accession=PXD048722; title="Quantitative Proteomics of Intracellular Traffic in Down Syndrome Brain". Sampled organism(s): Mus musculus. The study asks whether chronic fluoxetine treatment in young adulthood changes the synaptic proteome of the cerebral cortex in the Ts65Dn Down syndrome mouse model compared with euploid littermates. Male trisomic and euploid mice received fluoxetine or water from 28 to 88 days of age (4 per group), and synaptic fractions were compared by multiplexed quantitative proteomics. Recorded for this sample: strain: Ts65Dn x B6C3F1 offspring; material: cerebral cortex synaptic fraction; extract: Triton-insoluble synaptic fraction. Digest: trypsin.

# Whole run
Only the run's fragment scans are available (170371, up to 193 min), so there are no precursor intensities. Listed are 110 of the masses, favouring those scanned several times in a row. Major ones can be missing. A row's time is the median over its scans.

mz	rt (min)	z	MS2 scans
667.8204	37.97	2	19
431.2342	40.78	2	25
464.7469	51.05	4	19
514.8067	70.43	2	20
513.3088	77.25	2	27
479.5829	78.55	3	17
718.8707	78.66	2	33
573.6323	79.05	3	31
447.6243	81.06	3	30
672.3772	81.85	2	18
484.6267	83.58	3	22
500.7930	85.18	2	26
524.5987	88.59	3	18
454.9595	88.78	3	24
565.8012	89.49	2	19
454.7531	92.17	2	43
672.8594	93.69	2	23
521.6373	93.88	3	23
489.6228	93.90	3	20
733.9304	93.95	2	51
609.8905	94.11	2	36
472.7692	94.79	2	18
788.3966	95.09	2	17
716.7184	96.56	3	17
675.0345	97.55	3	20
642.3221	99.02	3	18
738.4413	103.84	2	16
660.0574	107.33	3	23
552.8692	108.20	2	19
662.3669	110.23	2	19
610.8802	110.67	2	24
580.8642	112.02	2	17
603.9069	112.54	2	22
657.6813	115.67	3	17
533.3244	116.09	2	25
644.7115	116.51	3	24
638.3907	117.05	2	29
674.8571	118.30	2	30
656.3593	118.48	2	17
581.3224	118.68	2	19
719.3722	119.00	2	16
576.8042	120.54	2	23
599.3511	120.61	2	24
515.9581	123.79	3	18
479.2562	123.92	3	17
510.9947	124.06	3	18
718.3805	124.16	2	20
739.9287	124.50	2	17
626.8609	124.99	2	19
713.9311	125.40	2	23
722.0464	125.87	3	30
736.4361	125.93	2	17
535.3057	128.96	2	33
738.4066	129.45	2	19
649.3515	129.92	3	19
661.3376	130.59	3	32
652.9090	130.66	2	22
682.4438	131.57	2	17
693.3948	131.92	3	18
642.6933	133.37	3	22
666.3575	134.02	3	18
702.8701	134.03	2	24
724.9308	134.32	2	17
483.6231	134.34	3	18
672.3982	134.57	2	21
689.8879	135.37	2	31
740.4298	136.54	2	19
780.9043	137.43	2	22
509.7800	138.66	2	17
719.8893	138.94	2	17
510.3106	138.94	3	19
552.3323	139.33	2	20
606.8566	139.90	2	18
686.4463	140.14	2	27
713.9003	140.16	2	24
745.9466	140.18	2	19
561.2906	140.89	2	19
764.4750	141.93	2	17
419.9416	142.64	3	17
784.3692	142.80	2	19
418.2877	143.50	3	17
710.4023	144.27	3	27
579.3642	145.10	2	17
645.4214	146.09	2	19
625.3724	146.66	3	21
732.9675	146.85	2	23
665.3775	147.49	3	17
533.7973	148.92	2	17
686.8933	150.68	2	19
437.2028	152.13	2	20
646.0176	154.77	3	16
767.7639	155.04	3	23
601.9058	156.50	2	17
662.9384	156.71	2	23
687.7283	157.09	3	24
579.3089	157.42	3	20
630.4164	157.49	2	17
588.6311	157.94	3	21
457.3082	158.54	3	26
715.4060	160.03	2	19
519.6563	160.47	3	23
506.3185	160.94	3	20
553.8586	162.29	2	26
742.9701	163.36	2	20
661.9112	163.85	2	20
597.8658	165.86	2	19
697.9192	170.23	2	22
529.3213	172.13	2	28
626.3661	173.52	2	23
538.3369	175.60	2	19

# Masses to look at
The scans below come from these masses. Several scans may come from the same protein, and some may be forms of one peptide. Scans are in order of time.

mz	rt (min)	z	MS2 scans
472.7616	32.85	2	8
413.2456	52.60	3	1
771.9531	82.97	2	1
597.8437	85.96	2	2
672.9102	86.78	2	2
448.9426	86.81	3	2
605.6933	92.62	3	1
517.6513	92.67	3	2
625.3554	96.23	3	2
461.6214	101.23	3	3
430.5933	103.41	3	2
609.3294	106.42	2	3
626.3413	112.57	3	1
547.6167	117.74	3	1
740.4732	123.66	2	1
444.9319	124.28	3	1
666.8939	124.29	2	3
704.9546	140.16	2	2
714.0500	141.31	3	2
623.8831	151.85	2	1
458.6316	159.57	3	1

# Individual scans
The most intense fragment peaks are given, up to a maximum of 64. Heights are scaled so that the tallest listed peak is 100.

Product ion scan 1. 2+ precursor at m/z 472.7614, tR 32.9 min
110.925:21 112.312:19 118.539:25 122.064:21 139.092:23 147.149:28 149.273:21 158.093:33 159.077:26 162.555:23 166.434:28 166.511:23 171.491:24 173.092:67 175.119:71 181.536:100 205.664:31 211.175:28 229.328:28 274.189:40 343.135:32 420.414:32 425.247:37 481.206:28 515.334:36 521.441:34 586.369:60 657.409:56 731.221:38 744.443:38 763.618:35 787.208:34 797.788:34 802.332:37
First choice: unidentified

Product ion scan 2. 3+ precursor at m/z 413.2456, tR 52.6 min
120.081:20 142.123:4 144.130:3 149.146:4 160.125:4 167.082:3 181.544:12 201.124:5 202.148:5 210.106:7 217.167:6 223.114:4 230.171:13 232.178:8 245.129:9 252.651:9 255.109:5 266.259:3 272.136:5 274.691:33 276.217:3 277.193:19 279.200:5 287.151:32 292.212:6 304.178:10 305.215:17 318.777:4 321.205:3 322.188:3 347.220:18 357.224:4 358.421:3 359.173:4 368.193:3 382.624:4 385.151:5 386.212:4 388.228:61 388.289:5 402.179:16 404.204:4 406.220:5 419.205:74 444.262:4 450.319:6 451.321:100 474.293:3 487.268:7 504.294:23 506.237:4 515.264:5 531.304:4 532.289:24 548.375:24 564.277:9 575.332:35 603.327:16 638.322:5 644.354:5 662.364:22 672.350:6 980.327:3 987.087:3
First choice: FRDIASPK[TMTpro]
Probability correct: 99%
From: Cartilage acidic protein 1 (Crtac1, Q8R555)
Identified fragments:
- 120.081: imm(F)
- 210.106: b3 2+
- 272.136: internal-RD
- 274.691: y2 2+
- 287.151: b2-NH3
- 304.178: b2
- 305.215: tag ion
- 402.179: b3-NH3
- 419.205: b3
- 451.321: y1
- 504.294: a4
- 515.264: b4-NH3
- 532.289: b4
- 548.375: y2
- 575.332: a5
- 603.327: b5
- 672.350: b6-H2O

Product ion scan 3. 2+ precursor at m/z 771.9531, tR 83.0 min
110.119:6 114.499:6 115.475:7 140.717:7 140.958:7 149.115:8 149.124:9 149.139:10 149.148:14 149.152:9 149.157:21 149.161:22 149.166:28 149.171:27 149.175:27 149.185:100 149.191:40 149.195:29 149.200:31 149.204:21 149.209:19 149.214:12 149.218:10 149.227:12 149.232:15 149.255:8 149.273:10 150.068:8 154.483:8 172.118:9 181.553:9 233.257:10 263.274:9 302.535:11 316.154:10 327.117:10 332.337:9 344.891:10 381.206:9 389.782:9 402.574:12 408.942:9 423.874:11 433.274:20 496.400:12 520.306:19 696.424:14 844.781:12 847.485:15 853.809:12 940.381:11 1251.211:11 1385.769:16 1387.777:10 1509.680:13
First choice: [TMTpro]-QSVLDGTSK[TMTpro]
Probability correct: 90%
From: Protein unc-13 homolog A (Unc13a, Q4KUS2) (or a close relative)
Identified fragments:
- 433.274: b1
- 520.306: b2
- 696.424: y4
- 847.485: b5

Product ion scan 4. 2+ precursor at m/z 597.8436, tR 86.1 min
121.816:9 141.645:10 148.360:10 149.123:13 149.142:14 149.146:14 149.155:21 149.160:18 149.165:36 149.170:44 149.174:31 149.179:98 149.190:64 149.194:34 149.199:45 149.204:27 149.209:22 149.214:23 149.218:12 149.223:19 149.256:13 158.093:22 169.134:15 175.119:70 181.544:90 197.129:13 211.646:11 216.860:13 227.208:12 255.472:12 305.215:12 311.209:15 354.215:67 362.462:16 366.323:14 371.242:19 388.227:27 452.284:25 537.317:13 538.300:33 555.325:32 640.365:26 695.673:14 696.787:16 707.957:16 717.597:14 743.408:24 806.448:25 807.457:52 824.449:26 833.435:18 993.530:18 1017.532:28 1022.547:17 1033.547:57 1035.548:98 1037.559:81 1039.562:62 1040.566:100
First choice: [TMTpro]-FSTPSPVR
Probability correct: 80%
Other contenders: other (20%)
From: Cartilage acidic protein 1 (Crtac1, Q8R555), if the peptide is right
Identified fragments:
- 158.093: y1-NH3
- 175.119: y1
- 305.215: tag ion
- 354.215: y3-NH3
- 371.242: y3
- 452.284: b1
- 537.317: y5-H2O
- 538.300: y5-NH3
- 555.325: y5
- 640.365: b3
- 743.408: y7
- 824.449: b5

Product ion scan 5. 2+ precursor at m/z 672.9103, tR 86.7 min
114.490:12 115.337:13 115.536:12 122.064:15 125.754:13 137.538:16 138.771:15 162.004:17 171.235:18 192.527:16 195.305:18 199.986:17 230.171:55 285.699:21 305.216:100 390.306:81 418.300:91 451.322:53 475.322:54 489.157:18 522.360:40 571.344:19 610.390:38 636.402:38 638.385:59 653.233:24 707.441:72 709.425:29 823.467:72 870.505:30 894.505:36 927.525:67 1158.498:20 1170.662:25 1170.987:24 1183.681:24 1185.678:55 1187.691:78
First choice: [TMTpro]-LGYANAK[TMTpro]
Probability correct: 99%
From: Eukaryotic translation initiation factor 2 subunit 3, X-linked (Eif2s3x, Q9Z0N1) (or a close relative)
Identified fragments:
- 305.216: tag ion
- 390.306: a1
- 418.300: b1
- 451.322: y1
- 475.322: b2
- 522.360: y2
- 610.390: a3
- 636.402: y3
- 638.385: b3
- 707.441: y4
- 709.425: b4
- 823.467: b5
- 870.505: y5
- 894.505: b6
- 927.525: y6

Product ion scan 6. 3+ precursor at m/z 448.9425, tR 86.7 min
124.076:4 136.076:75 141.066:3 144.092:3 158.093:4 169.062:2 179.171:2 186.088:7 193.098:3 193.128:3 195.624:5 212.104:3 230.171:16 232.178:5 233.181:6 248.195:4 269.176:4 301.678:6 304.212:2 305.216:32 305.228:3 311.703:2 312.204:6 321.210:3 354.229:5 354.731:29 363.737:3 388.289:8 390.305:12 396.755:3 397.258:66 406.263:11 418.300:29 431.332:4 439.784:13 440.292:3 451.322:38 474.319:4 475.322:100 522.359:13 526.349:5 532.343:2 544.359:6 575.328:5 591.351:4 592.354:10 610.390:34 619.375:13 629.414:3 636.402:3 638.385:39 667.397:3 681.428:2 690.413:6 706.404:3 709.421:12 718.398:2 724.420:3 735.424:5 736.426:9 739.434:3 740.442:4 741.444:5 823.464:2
The same neutral mass as scan 5, at another charge and at about the same time. The peaks in common include scan 5's b1, b2, b3, b4, b5, y1, y2 and y3.
First choice: [TMTpro]-LGYANAK[TMTpro]
Probability correct: 98%
From: Eukaryotic translation initiation factor 2 subunit 3, X-linked (Eif2s3x, Q9Z0N1) (or a close relative)
Identified fragments:
- 136.076: imm(Y)
- 158.093: internal-AN-CO
- 186.088: internal-AN
- 305.216: tag ion
- 390.305: a1
- 418.300: b1
- 451.322: y1
- 475.322: b2
- 522.359: y2
- 610.390: a3
- 619.375: y3-NH3
- 636.402: y3
- 638.385: b3
- 681.428: a4
- 690.413: y4-NH3
- 709.421: b4
- 823.464: b5

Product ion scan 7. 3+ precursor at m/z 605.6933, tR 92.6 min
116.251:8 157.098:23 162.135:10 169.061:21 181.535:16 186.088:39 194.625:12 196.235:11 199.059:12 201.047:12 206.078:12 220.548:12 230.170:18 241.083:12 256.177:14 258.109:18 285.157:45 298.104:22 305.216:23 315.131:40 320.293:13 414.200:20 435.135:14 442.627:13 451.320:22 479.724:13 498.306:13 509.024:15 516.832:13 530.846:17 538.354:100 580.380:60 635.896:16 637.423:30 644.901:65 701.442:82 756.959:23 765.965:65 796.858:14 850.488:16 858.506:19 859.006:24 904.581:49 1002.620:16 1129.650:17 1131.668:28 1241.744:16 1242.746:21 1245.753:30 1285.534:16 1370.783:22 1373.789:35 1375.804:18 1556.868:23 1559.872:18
First choice: VGQEIEVRPGIVSK[TMTpro]
Probability correct: 99%
From: Eukaryotic translation initiation factor 2 subunit 3, X-linked (Eif2s3x, Q9Z0N1) (or a close relative)
Identified fragments:
- 157.098: b2
- 186.088: internal-GQ
- 256.177: internal-VR
- 258.109: internal-QE
- 285.157: b3
- 305.216: tag ion
- 315.131: internal-GQE
- 414.200: b4
- 451.320: y1
- 498.306: internal-IEVR
- 530.846: y7 2+
- 538.354: y2
- 580.380: y8 2+
- 635.896: y9-H2O 2+
- 637.423: y3
- 644.901: y9 2+
- 701.442: y10 2+
- 756.959: y11-H2O 2+
- 765.965: y11 2+
- 858.506: y13 2+
- 859.006: y13 2+ isotope
- 904.581: y6

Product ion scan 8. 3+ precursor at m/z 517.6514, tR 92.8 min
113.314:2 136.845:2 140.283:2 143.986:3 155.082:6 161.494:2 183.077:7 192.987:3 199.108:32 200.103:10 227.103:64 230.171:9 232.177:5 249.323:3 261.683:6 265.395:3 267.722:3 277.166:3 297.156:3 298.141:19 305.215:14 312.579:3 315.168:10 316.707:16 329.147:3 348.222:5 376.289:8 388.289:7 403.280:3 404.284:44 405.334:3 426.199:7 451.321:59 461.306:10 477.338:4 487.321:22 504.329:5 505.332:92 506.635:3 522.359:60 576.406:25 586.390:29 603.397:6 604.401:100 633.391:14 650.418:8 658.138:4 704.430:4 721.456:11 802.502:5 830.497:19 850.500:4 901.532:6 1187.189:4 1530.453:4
First choice: [TMTpro]-VTVPEAQAK[TMTpro]
Probability correct: 99%
From: Sodium/potassium/calcium exchanger 2 (Slc24a2, Q8BUN9)
Identified fragments:
- 199.108: internal-PE-CO
- 200.103: internal-AQ
- 227.103: internal-PE
- 261.683: y2 2+
- 298.141: internal-PEA
- 305.215: tag ion
- 329.147: internal-EAQ
- 376.289: a1
- 404.284: b1
- 426.199: internal-PEAQ
- 451.321: y1
- 477.338: a2
- 487.321: b2-H2O
- 505.332: b2
- 522.359: y2
- 576.406: a3
- 586.390: b3-H2O
- 604.401: b3
- 633.391: y3-NH3
- 650.418: y3
- 704.430: y4-NH3
- 721.456: y4
- 802.502: a5
- 830.497: b5
- 850.500: y5
- 901.532: b6

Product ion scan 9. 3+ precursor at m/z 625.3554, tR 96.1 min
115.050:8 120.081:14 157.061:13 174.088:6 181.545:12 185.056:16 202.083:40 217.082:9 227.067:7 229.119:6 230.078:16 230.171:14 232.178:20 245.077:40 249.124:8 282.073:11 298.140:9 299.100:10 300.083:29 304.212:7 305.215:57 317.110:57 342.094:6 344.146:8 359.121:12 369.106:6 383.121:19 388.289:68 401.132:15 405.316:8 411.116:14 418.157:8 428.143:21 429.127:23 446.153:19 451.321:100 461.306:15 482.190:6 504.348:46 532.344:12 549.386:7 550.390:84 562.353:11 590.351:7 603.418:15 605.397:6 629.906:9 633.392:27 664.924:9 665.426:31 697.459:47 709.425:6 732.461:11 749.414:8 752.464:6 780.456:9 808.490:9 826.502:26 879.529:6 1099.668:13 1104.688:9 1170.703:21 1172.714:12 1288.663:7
First choice: SNDEVAK[TMTpro]EFVK[TMTpro]
Probability correct: 99%
From: Protein unc-13 homolog A (Unc13a, Q4KUS2)
Identified fragments:
- 120.081: imm(F)
- 174.088: a2
- 185.056: b2-NH3
- 202.083: b2
- 217.082: internal-DE-CO
- 227.067: internal-DE-H2O
- 229.119: internal-EV
- 230.078: internal-ND
- 245.077: internal-DE
- 299.100: b3-H2O
- 300.083: b3-NH3
- 305.215: tag ion
- 317.110: b3
- 344.146: internal-DEV
- 359.121: internal-NDE
- 418.157: a4
- 428.143: b4-H2O
- 429.127: b4-NH3
- 446.153: b4
- 451.321: y1
- 504.348: internal-AK[TMTpro]
- 550.390: y2
- 562.353: internal-K[TMTpro]E
- 603.418: internal-VAK[TMTpro]
- 629.906: y5 2+
- 633.392: internal-AK[TMTpro]E
- 665.426: y6 2+
- 697.459: y3
- 709.425: internal-K[TMTpro]EF
- 732.461: internal-EVAK[TMTpro]
- 780.456: internal-AK[TMTpro]EF
- 808.490: y4-H2O
- 826.502: y4

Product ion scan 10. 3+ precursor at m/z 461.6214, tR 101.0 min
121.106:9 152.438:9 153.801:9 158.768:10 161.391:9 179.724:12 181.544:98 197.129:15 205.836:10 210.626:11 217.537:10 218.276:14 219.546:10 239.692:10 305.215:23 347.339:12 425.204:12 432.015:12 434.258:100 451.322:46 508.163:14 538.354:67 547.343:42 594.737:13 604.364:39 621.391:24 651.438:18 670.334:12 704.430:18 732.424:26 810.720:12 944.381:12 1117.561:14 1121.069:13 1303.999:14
First choice: [TMTpro]-ELGQLSK[TMTpro]
Probability correct: 99%
From: Protein unc-13 homolog A (Unc13a, Q4KUS2)
Identified fragments:
- 305.215: tag ion
- 434.258: b1
- 451.322: y1
- 538.354: y2
- 547.343: b2
- 604.364: b3
- 651.438: y3
- 704.430: a4
- 732.424: b4

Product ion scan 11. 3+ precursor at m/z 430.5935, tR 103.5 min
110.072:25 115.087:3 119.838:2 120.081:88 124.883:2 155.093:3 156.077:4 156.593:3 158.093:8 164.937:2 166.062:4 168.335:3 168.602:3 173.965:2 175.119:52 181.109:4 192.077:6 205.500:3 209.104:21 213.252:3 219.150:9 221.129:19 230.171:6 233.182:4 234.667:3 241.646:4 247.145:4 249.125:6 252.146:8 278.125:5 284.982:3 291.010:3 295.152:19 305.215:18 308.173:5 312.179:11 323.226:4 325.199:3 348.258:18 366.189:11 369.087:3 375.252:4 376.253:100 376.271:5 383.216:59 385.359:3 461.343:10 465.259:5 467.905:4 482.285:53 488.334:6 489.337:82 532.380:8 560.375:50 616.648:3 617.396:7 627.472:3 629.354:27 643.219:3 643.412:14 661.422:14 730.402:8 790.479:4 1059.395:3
First choice: [TMTpro]-ALATFVAHR
Probability correct: 99%
From: Acyl-coenzyme A thioesterase 11 (Acot11, Q8VHQ9)
Identified fragments:
- 110.072: imm(H)
- 120.081: imm(F)
- 156.593: y2 2+
- 158.093: y1-NH3
- 175.119: y1
- 181.109: internal-AH-CO
- 209.104: internal-AH
- 219.150: internal-FV-CO
- 221.129: internal-TF-CO
- 241.646: y4 2+
- 247.145: internal-FV
- 249.125: internal-TF
- 295.152: y2-NH3
- 305.215: tag ion
- 308.173: internal-VAH
- 312.179: y2
- 348.258: a1
- 366.189: y3-NH3
- 376.253: b1
- 383.216: y3
- 461.343: a2
- 465.259: y4-NH3
- 482.285: y4
- 489.337: b2
- 532.380: a3
- 560.375: b3
- 629.354: y5
- 643.412: b4-H2O
- 661.422: b4
- 730.402: y6
- 790.479: b5-H2O

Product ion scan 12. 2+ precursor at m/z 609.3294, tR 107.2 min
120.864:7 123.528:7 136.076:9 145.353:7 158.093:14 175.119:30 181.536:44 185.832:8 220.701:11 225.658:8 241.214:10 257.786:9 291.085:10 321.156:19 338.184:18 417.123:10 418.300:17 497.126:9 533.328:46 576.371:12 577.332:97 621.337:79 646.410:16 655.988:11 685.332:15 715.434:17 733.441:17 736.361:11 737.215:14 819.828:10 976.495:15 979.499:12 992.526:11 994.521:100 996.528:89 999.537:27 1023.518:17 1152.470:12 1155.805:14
First choice: [TMTpro]-IDLSM[Oxidation]YR
Probability correct: 99%
From: Protein unc-13 homolog A (Unc13a, Q4KUS2)
Identified fragments:
- 136.076: imm(Y)
- 158.093: y1-NH3
- 175.119: y1
- 321.156: y2-NH3
- 338.184: y2
- 418.300: b1
- 533.328: b2
- 577.332: precursor-CH4SO 2+
- 621.337: y5-CH4SO
- 646.410: b3
- 685.332: y5
- 715.434: b4-H2O
- 733.441: b4
- 736.361: y6-CH4SO

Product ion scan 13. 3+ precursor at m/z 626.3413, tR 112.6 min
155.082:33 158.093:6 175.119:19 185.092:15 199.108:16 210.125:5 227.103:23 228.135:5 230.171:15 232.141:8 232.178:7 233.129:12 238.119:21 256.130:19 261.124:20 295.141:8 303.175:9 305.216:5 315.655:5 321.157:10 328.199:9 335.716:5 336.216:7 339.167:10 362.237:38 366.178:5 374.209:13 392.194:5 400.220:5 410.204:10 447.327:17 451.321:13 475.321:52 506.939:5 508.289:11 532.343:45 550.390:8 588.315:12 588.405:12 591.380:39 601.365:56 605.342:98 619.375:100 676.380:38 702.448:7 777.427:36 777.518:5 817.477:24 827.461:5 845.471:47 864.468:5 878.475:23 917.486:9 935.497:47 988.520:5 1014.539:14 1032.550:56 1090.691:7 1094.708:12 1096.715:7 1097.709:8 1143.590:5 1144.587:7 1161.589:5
First choice: [TMTpro]-GLGSPEPGTTAPYLGR
Probability correct: 99%
From: Palmitoyltransferase ZDHHC5 (Zdhhc5, Q8VDZ4)
Identified fragments:
- 155.082: internal-PG
- 158.093: y1-NH3
- 175.119: y1
- 185.092: internal-SP
- 199.108: internal-PE-CO
- 227.103: internal-PE
- 232.141: y2
- 233.129: internal-PY-CO
- 238.119: internal-PGT-H2O
- 256.130: internal-PGT
- 261.124: internal-PY
- 303.175: y5 2+
- 305.216: tag ion
- 328.199: y3-NH3
- 362.237: b1
- 374.209: internal-PYL
- 447.327: a2
- 475.321: b2
- 508.289: y4
- 532.343: b3
- 588.315: y5-NH3
- 591.380: a4
- 601.365: b4-H2O
- 605.342: y5
- 619.375: b4
- 676.380: y6
- 777.427: y7
- 817.477: a6
- 827.461: b6-H2O
- 845.471: b6
- 878.475: y8
- 917.486: y9-H2O
- 935.497: y9
- 1014.539: y10-H2O
- 1032.550: y10
- 1143.590: y11-H2O
- 1161.589: y11

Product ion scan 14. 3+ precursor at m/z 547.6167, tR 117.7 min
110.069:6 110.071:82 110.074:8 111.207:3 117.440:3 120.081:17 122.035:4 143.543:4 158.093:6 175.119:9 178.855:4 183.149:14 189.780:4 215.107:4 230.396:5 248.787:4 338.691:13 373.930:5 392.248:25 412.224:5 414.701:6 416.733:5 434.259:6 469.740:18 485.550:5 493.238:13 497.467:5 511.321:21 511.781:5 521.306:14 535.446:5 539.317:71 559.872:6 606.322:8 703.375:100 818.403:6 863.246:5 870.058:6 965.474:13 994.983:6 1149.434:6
First choice: [TMTpro]-SFHFDPLSSGSR
Probability correct: 99%
From: Palmitoyltransferase ZDHHC5 (Zdhhc5, Q8VDZ4)
Identified fragments:
- 110.071: imm(H)
- 120.081: imm(F)
- 158.093: y1-NH3
- 175.119: y1
- 338.691: b3 2+
- 392.248: b1
- 412.224: b4 2+
- 469.740: b5 2+
- 493.238: y5
- 511.321: a2
- 521.306: b2-H2O
- 539.317: b2
- 606.322: y6
- 703.375: y7
- 818.403: y8
- 965.474: y9

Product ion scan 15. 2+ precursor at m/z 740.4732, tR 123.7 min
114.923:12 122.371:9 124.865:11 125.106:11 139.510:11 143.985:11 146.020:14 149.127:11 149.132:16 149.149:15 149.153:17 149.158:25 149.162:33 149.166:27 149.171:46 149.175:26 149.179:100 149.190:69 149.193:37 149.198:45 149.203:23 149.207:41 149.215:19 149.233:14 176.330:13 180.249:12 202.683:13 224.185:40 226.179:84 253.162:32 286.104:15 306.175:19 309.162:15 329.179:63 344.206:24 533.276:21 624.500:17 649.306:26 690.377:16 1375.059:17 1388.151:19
First choice: [TMTpro]-QQELLLK[TMTpro]
Probability correct: 60%
Other contenders: other (40%)
From: GRB10-interacting GYF protein 1 (Gigyf1, Q99MR1), if the peptide is right
Identified fragments:
- 690.377: b3

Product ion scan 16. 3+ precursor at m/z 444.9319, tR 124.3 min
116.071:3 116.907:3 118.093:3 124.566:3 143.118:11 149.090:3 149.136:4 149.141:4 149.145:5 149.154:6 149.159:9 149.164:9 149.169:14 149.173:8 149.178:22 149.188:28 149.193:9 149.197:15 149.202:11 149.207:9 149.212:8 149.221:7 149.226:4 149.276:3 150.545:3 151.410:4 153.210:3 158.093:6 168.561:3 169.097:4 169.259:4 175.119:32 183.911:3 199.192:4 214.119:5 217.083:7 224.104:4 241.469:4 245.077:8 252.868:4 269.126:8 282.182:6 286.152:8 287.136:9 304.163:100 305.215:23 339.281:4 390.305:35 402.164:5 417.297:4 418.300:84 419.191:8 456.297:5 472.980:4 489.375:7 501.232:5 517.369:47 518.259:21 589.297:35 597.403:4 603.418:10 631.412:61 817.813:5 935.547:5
First choice: [TMTpro]-LVNIAVDER
Probability correct: 99%
From: Cartilage acidic protein 1 (Crtac1, Q8R555)
Identified fragments:
- 158.093: y1-NH3
- 175.119: y1
- 214.119: internal-VN
- 217.083: internal-DE-CO
- 245.077: internal-DE
- 286.152: y2-H2O
- 287.136: y2-NH3
- 304.163: y2
- 305.215: tag ion
- 390.305: a1
- 402.164: y3-NH3
- 418.300: b1
- 419.191: y3
- 489.375: a2
- 501.232: y4-NH3
- 517.369: b2
- 518.259: y4
- 589.297: y5
- 603.418: a3
- 631.412: b3

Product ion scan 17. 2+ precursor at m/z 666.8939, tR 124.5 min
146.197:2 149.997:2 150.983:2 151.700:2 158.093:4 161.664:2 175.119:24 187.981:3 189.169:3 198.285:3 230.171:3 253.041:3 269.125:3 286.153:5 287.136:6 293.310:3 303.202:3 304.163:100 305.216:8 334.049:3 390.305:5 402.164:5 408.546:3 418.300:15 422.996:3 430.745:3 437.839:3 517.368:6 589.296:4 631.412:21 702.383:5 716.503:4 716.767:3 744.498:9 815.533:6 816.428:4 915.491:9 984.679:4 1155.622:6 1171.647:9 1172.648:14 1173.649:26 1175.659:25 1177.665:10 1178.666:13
Same neutral mass as scan 16, at another charge and at about the same time. The peaks in common include scan 16's b1, b2, b3, y1, y2 and y5.
First choice: [TMTpro]-LVNIAVDER
Probability correct: 99%
From: Cartilage acidic protein 1 (Crtac1, Q8R555)
Identified fragments:
- 158.093: y1-NH3
- 175.119: y1
- 286.153: y2-H2O
- 287.136: y2-NH3
- 304.163: y2
- 305.216: tag ion
- 390.305: a1
- 402.164: y3-NH3
- 418.300: b1
- 517.368: b2
- 589.296: y5
- 631.412: b3
- 702.383: y6
- 716.503: a4
- 744.498: b4
- 815.533: b5
- 816.428: y7
- 915.491: y8

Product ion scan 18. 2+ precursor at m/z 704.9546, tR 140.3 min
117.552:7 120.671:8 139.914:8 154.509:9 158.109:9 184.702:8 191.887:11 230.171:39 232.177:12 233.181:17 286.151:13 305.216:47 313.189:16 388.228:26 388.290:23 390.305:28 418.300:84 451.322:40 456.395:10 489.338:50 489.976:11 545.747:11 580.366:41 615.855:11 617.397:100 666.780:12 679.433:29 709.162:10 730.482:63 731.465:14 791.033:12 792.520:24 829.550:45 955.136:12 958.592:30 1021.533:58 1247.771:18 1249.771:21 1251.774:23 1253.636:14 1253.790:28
First choice: [TMTpro]-LAQLVEK[TMTpro]
Probability correct: 99%
From: Syntaxin-binding protein 3 (Stxbp3, Q60770)
Identified fragments:
- 305.216: tag ion
- 313.189: internal-AQL
- 390.305: a1
- 418.300: b1
- 451.322: y1
- 489.338: b2
- 580.366: y2
- 617.397: b3
- 679.433: y3
- 730.482: b4
- 792.520: y4
- 829.550: b5
- 958.592: b6

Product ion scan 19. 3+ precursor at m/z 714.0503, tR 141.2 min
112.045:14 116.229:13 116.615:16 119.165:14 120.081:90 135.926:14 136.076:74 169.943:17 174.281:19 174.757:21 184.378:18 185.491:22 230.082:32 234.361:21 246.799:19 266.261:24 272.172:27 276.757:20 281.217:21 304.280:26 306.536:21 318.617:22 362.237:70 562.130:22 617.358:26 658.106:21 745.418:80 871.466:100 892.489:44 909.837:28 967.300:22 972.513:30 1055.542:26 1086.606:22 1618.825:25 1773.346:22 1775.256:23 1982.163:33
First choice: [TMTpro]-GPASQFYITPNTSLSPR
Probability correct: 99%
From: YLP motif-containing protein 1 (Ylpm1, D3YWX2)
Identified fragments:
- 120.081: imm(F)
- 136.076: imm(Y)
- 272.172: y2
- 362.237: b1
- 617.358: b4
- 745.418: b5
- 871.466: y8
- 892.489: b6
- 972.513: y9
- 1055.542: b7

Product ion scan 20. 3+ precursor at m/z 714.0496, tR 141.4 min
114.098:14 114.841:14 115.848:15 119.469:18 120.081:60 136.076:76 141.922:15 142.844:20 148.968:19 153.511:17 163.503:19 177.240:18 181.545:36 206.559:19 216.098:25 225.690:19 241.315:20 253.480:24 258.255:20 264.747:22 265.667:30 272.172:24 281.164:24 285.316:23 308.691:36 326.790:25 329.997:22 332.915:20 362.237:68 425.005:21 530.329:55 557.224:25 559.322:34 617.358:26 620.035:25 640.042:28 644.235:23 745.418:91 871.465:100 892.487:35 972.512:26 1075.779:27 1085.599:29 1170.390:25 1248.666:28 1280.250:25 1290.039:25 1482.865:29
Same precursor as scan 19 and at about the same time. Recurring here: that scan's b1, b4, b5, b6, y2, y8 and y9.
First choice: [TMTpro]-GPASQFYITPNTSLSPR
Probability correct: 99%
From: YLP motif-containing protein 1 (Ylpm1, D3YWX2)
Identified fragments:
- 120.081: imm(F)
- 136.076: imm(Y)
- 216.098: internal-SQ
- 272.172: y2
- 362.237: b1
- 530.329: b3
- 559.322: y5
- 617.358: b4
- 745.418: b5
- 871.465: y8
- 892.487: b6
- 972.512: y9
- 1085.599: y10
- 1248.666: y11

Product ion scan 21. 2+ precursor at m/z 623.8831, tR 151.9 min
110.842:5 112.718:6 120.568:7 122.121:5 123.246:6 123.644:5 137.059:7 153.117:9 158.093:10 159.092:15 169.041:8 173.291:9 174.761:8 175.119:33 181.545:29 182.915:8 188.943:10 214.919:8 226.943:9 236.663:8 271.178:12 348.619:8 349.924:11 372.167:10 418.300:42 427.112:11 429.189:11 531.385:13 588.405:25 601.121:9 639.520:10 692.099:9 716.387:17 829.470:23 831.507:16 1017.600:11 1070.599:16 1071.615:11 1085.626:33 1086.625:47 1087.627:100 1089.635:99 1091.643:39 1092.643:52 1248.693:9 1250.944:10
First choice: [TMTpro]-LIGWGQIR
Probability correct: 75%
Other contenders: other (25%)
From: Eukaryotic translation initiation factor 2 subunit 3, X-linked (Eif2s3x, Q9Z0N1) (or a close relative), if the peptide is right
Identified fragments:
- 158.093: y1-NH3
- 159.092: imm(W)
- 175.119: y1
- 271.178: y2-NH3
- 372.167: internal-WGQ
- 418.300: b1
- 429.189: internal-GWGQ
- 531.385: b2
- 588.405: b3
- 716.387: y6
- 829.470: y7
- 831.507: b5

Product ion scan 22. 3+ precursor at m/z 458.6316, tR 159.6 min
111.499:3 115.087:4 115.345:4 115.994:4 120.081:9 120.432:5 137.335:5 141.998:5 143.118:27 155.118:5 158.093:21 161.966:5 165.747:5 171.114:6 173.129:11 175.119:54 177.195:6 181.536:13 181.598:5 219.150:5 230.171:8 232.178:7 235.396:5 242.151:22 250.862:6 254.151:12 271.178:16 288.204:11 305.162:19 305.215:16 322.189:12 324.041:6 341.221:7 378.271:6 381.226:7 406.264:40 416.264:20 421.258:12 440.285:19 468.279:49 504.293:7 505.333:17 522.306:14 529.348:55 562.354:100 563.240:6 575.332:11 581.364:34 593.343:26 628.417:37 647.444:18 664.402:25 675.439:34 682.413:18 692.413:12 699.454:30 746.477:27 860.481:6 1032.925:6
First choice: [TMTpro]-TVGLAVLQLR
Probability correct: 99%
From: Protein unc-13 homolog A (Unc13a, Q4KUS2)
Identified fragments:
- 143.118: internal-GL-CO
- 158.093: y1-NH3
- 171.114: internal-GL
- 175.119: y1
- 242.151: internal-LQ
- 271.178: y2-NH3
- 288.204: y2
- 305.215: tag ion
- 341.221: internal-VLQ
- 378.271: a1
- 406.264: b1
- 416.264: y3
- 505.333: b2
- 529.348: y4
- 562.354: b3
- 628.417: y5
- 647.444: a4
- 675.439: b4
- 699.454: y6
- 746.477: b5

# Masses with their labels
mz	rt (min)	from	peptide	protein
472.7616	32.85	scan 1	unknown	-
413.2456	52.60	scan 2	FRDIASPK[TMTpro]	Crtac1
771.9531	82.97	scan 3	[TMTpro]-QSVLDGTSK[TMTpro]	Unc13a (or a close relative)
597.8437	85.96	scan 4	[TMTpro]-FSTPSPVR (uncertain)	Crtac1, if the peptide is right
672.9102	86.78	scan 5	[TMTpro]-LGYANAK[TMTpro]	Eif2s3x (or a close relative)
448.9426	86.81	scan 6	[TMTpro]-LGYANAK[TMTpro]	Eif2s3x (or a close relative)
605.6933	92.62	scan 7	VGQEIEVRPGIVSK[TMTpro]	Eif2s3x (or a close relative)
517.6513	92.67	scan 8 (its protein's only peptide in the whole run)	[TMTpro]-VTVPEAQAK[TMTpro]	Slc24a2 (rests on one peptide)
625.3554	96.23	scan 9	SNDEVAK[TMTpro]EFVK[TMTpro]	Unc13a
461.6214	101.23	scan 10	[TMTpro]-ELGQLSK[TMTpro]	Unc13a
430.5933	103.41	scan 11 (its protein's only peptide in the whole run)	[TMTpro]-ALATFVAHR	Acot11 (rests on one peptide)
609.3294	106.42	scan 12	[TMTpro]-IDLSM[Oxidation]YR	Unc13a
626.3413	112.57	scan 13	[TMTpro]-GLGSPEPGTTAPYLGR	Zdhhc5
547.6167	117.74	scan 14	[TMTpro]-SFHFDPLSSGSR	Zdhhc5
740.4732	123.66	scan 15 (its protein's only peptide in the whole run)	[TMTpro]-QQELLLK[TMTpro] (uncertain)	Gigyf1, if the peptide is right (rests on one peptide)
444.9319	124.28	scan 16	[TMTpro]-LVNIAVDER	Crtac1
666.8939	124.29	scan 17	[TMTpro]-LVNIAVDER	Crtac1
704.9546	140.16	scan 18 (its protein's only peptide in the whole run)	[TMTpro]-LAQLVEK[TMTpro]	Stxbp3 (rests on one peptide)
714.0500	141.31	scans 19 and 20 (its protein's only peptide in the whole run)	[TMTpro]-GPASQFYITPNTSLSPR	Ylpm1 (rests on one peptide)
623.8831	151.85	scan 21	[TMTpro]-LIGWGQIR (uncertain)	Eif2s3x (or a close relative), if the peptide is right
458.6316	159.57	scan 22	[TMTpro]-TVGLAVLQLR	Unc13a

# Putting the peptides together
- Scans 2, 16 and 17: 2 peptides of Cartilage acidic protein 1 (Crtac1, Q8R555). These scans cover residues 93-101 and 332-339 of its 646 residues. Scan 4 may belong here too.
- Scans 3, 9, 10, 12 and 22: 5 peptides of Protein unc-13 homolog A (Unc13a, Q4KUS2). These scans cover residues 674-682, 955-961, 1444-1450, 1641-1650 and 1685-1695 of its 1712 residues. 1 of the peptides could also come from a close relative.
- Scans 5, 6 and 7: 2 peptides of Eukaryotic translation initiation factor 2 subunit 3, X-linked (Eif2s3x, Q9Z0N1). These scans cover residues 81-87 and 290-303 of its 472 residues. Each could also come from a close relative. Scan 21 may belong here too.
- Scans 13 and 14: 2 peptides of Palmitoyltransferase ZDHHC5 (Zdhhc5, Q8VDZ4). These scans cover residues 415-426 and 618-633 of its 715 residues.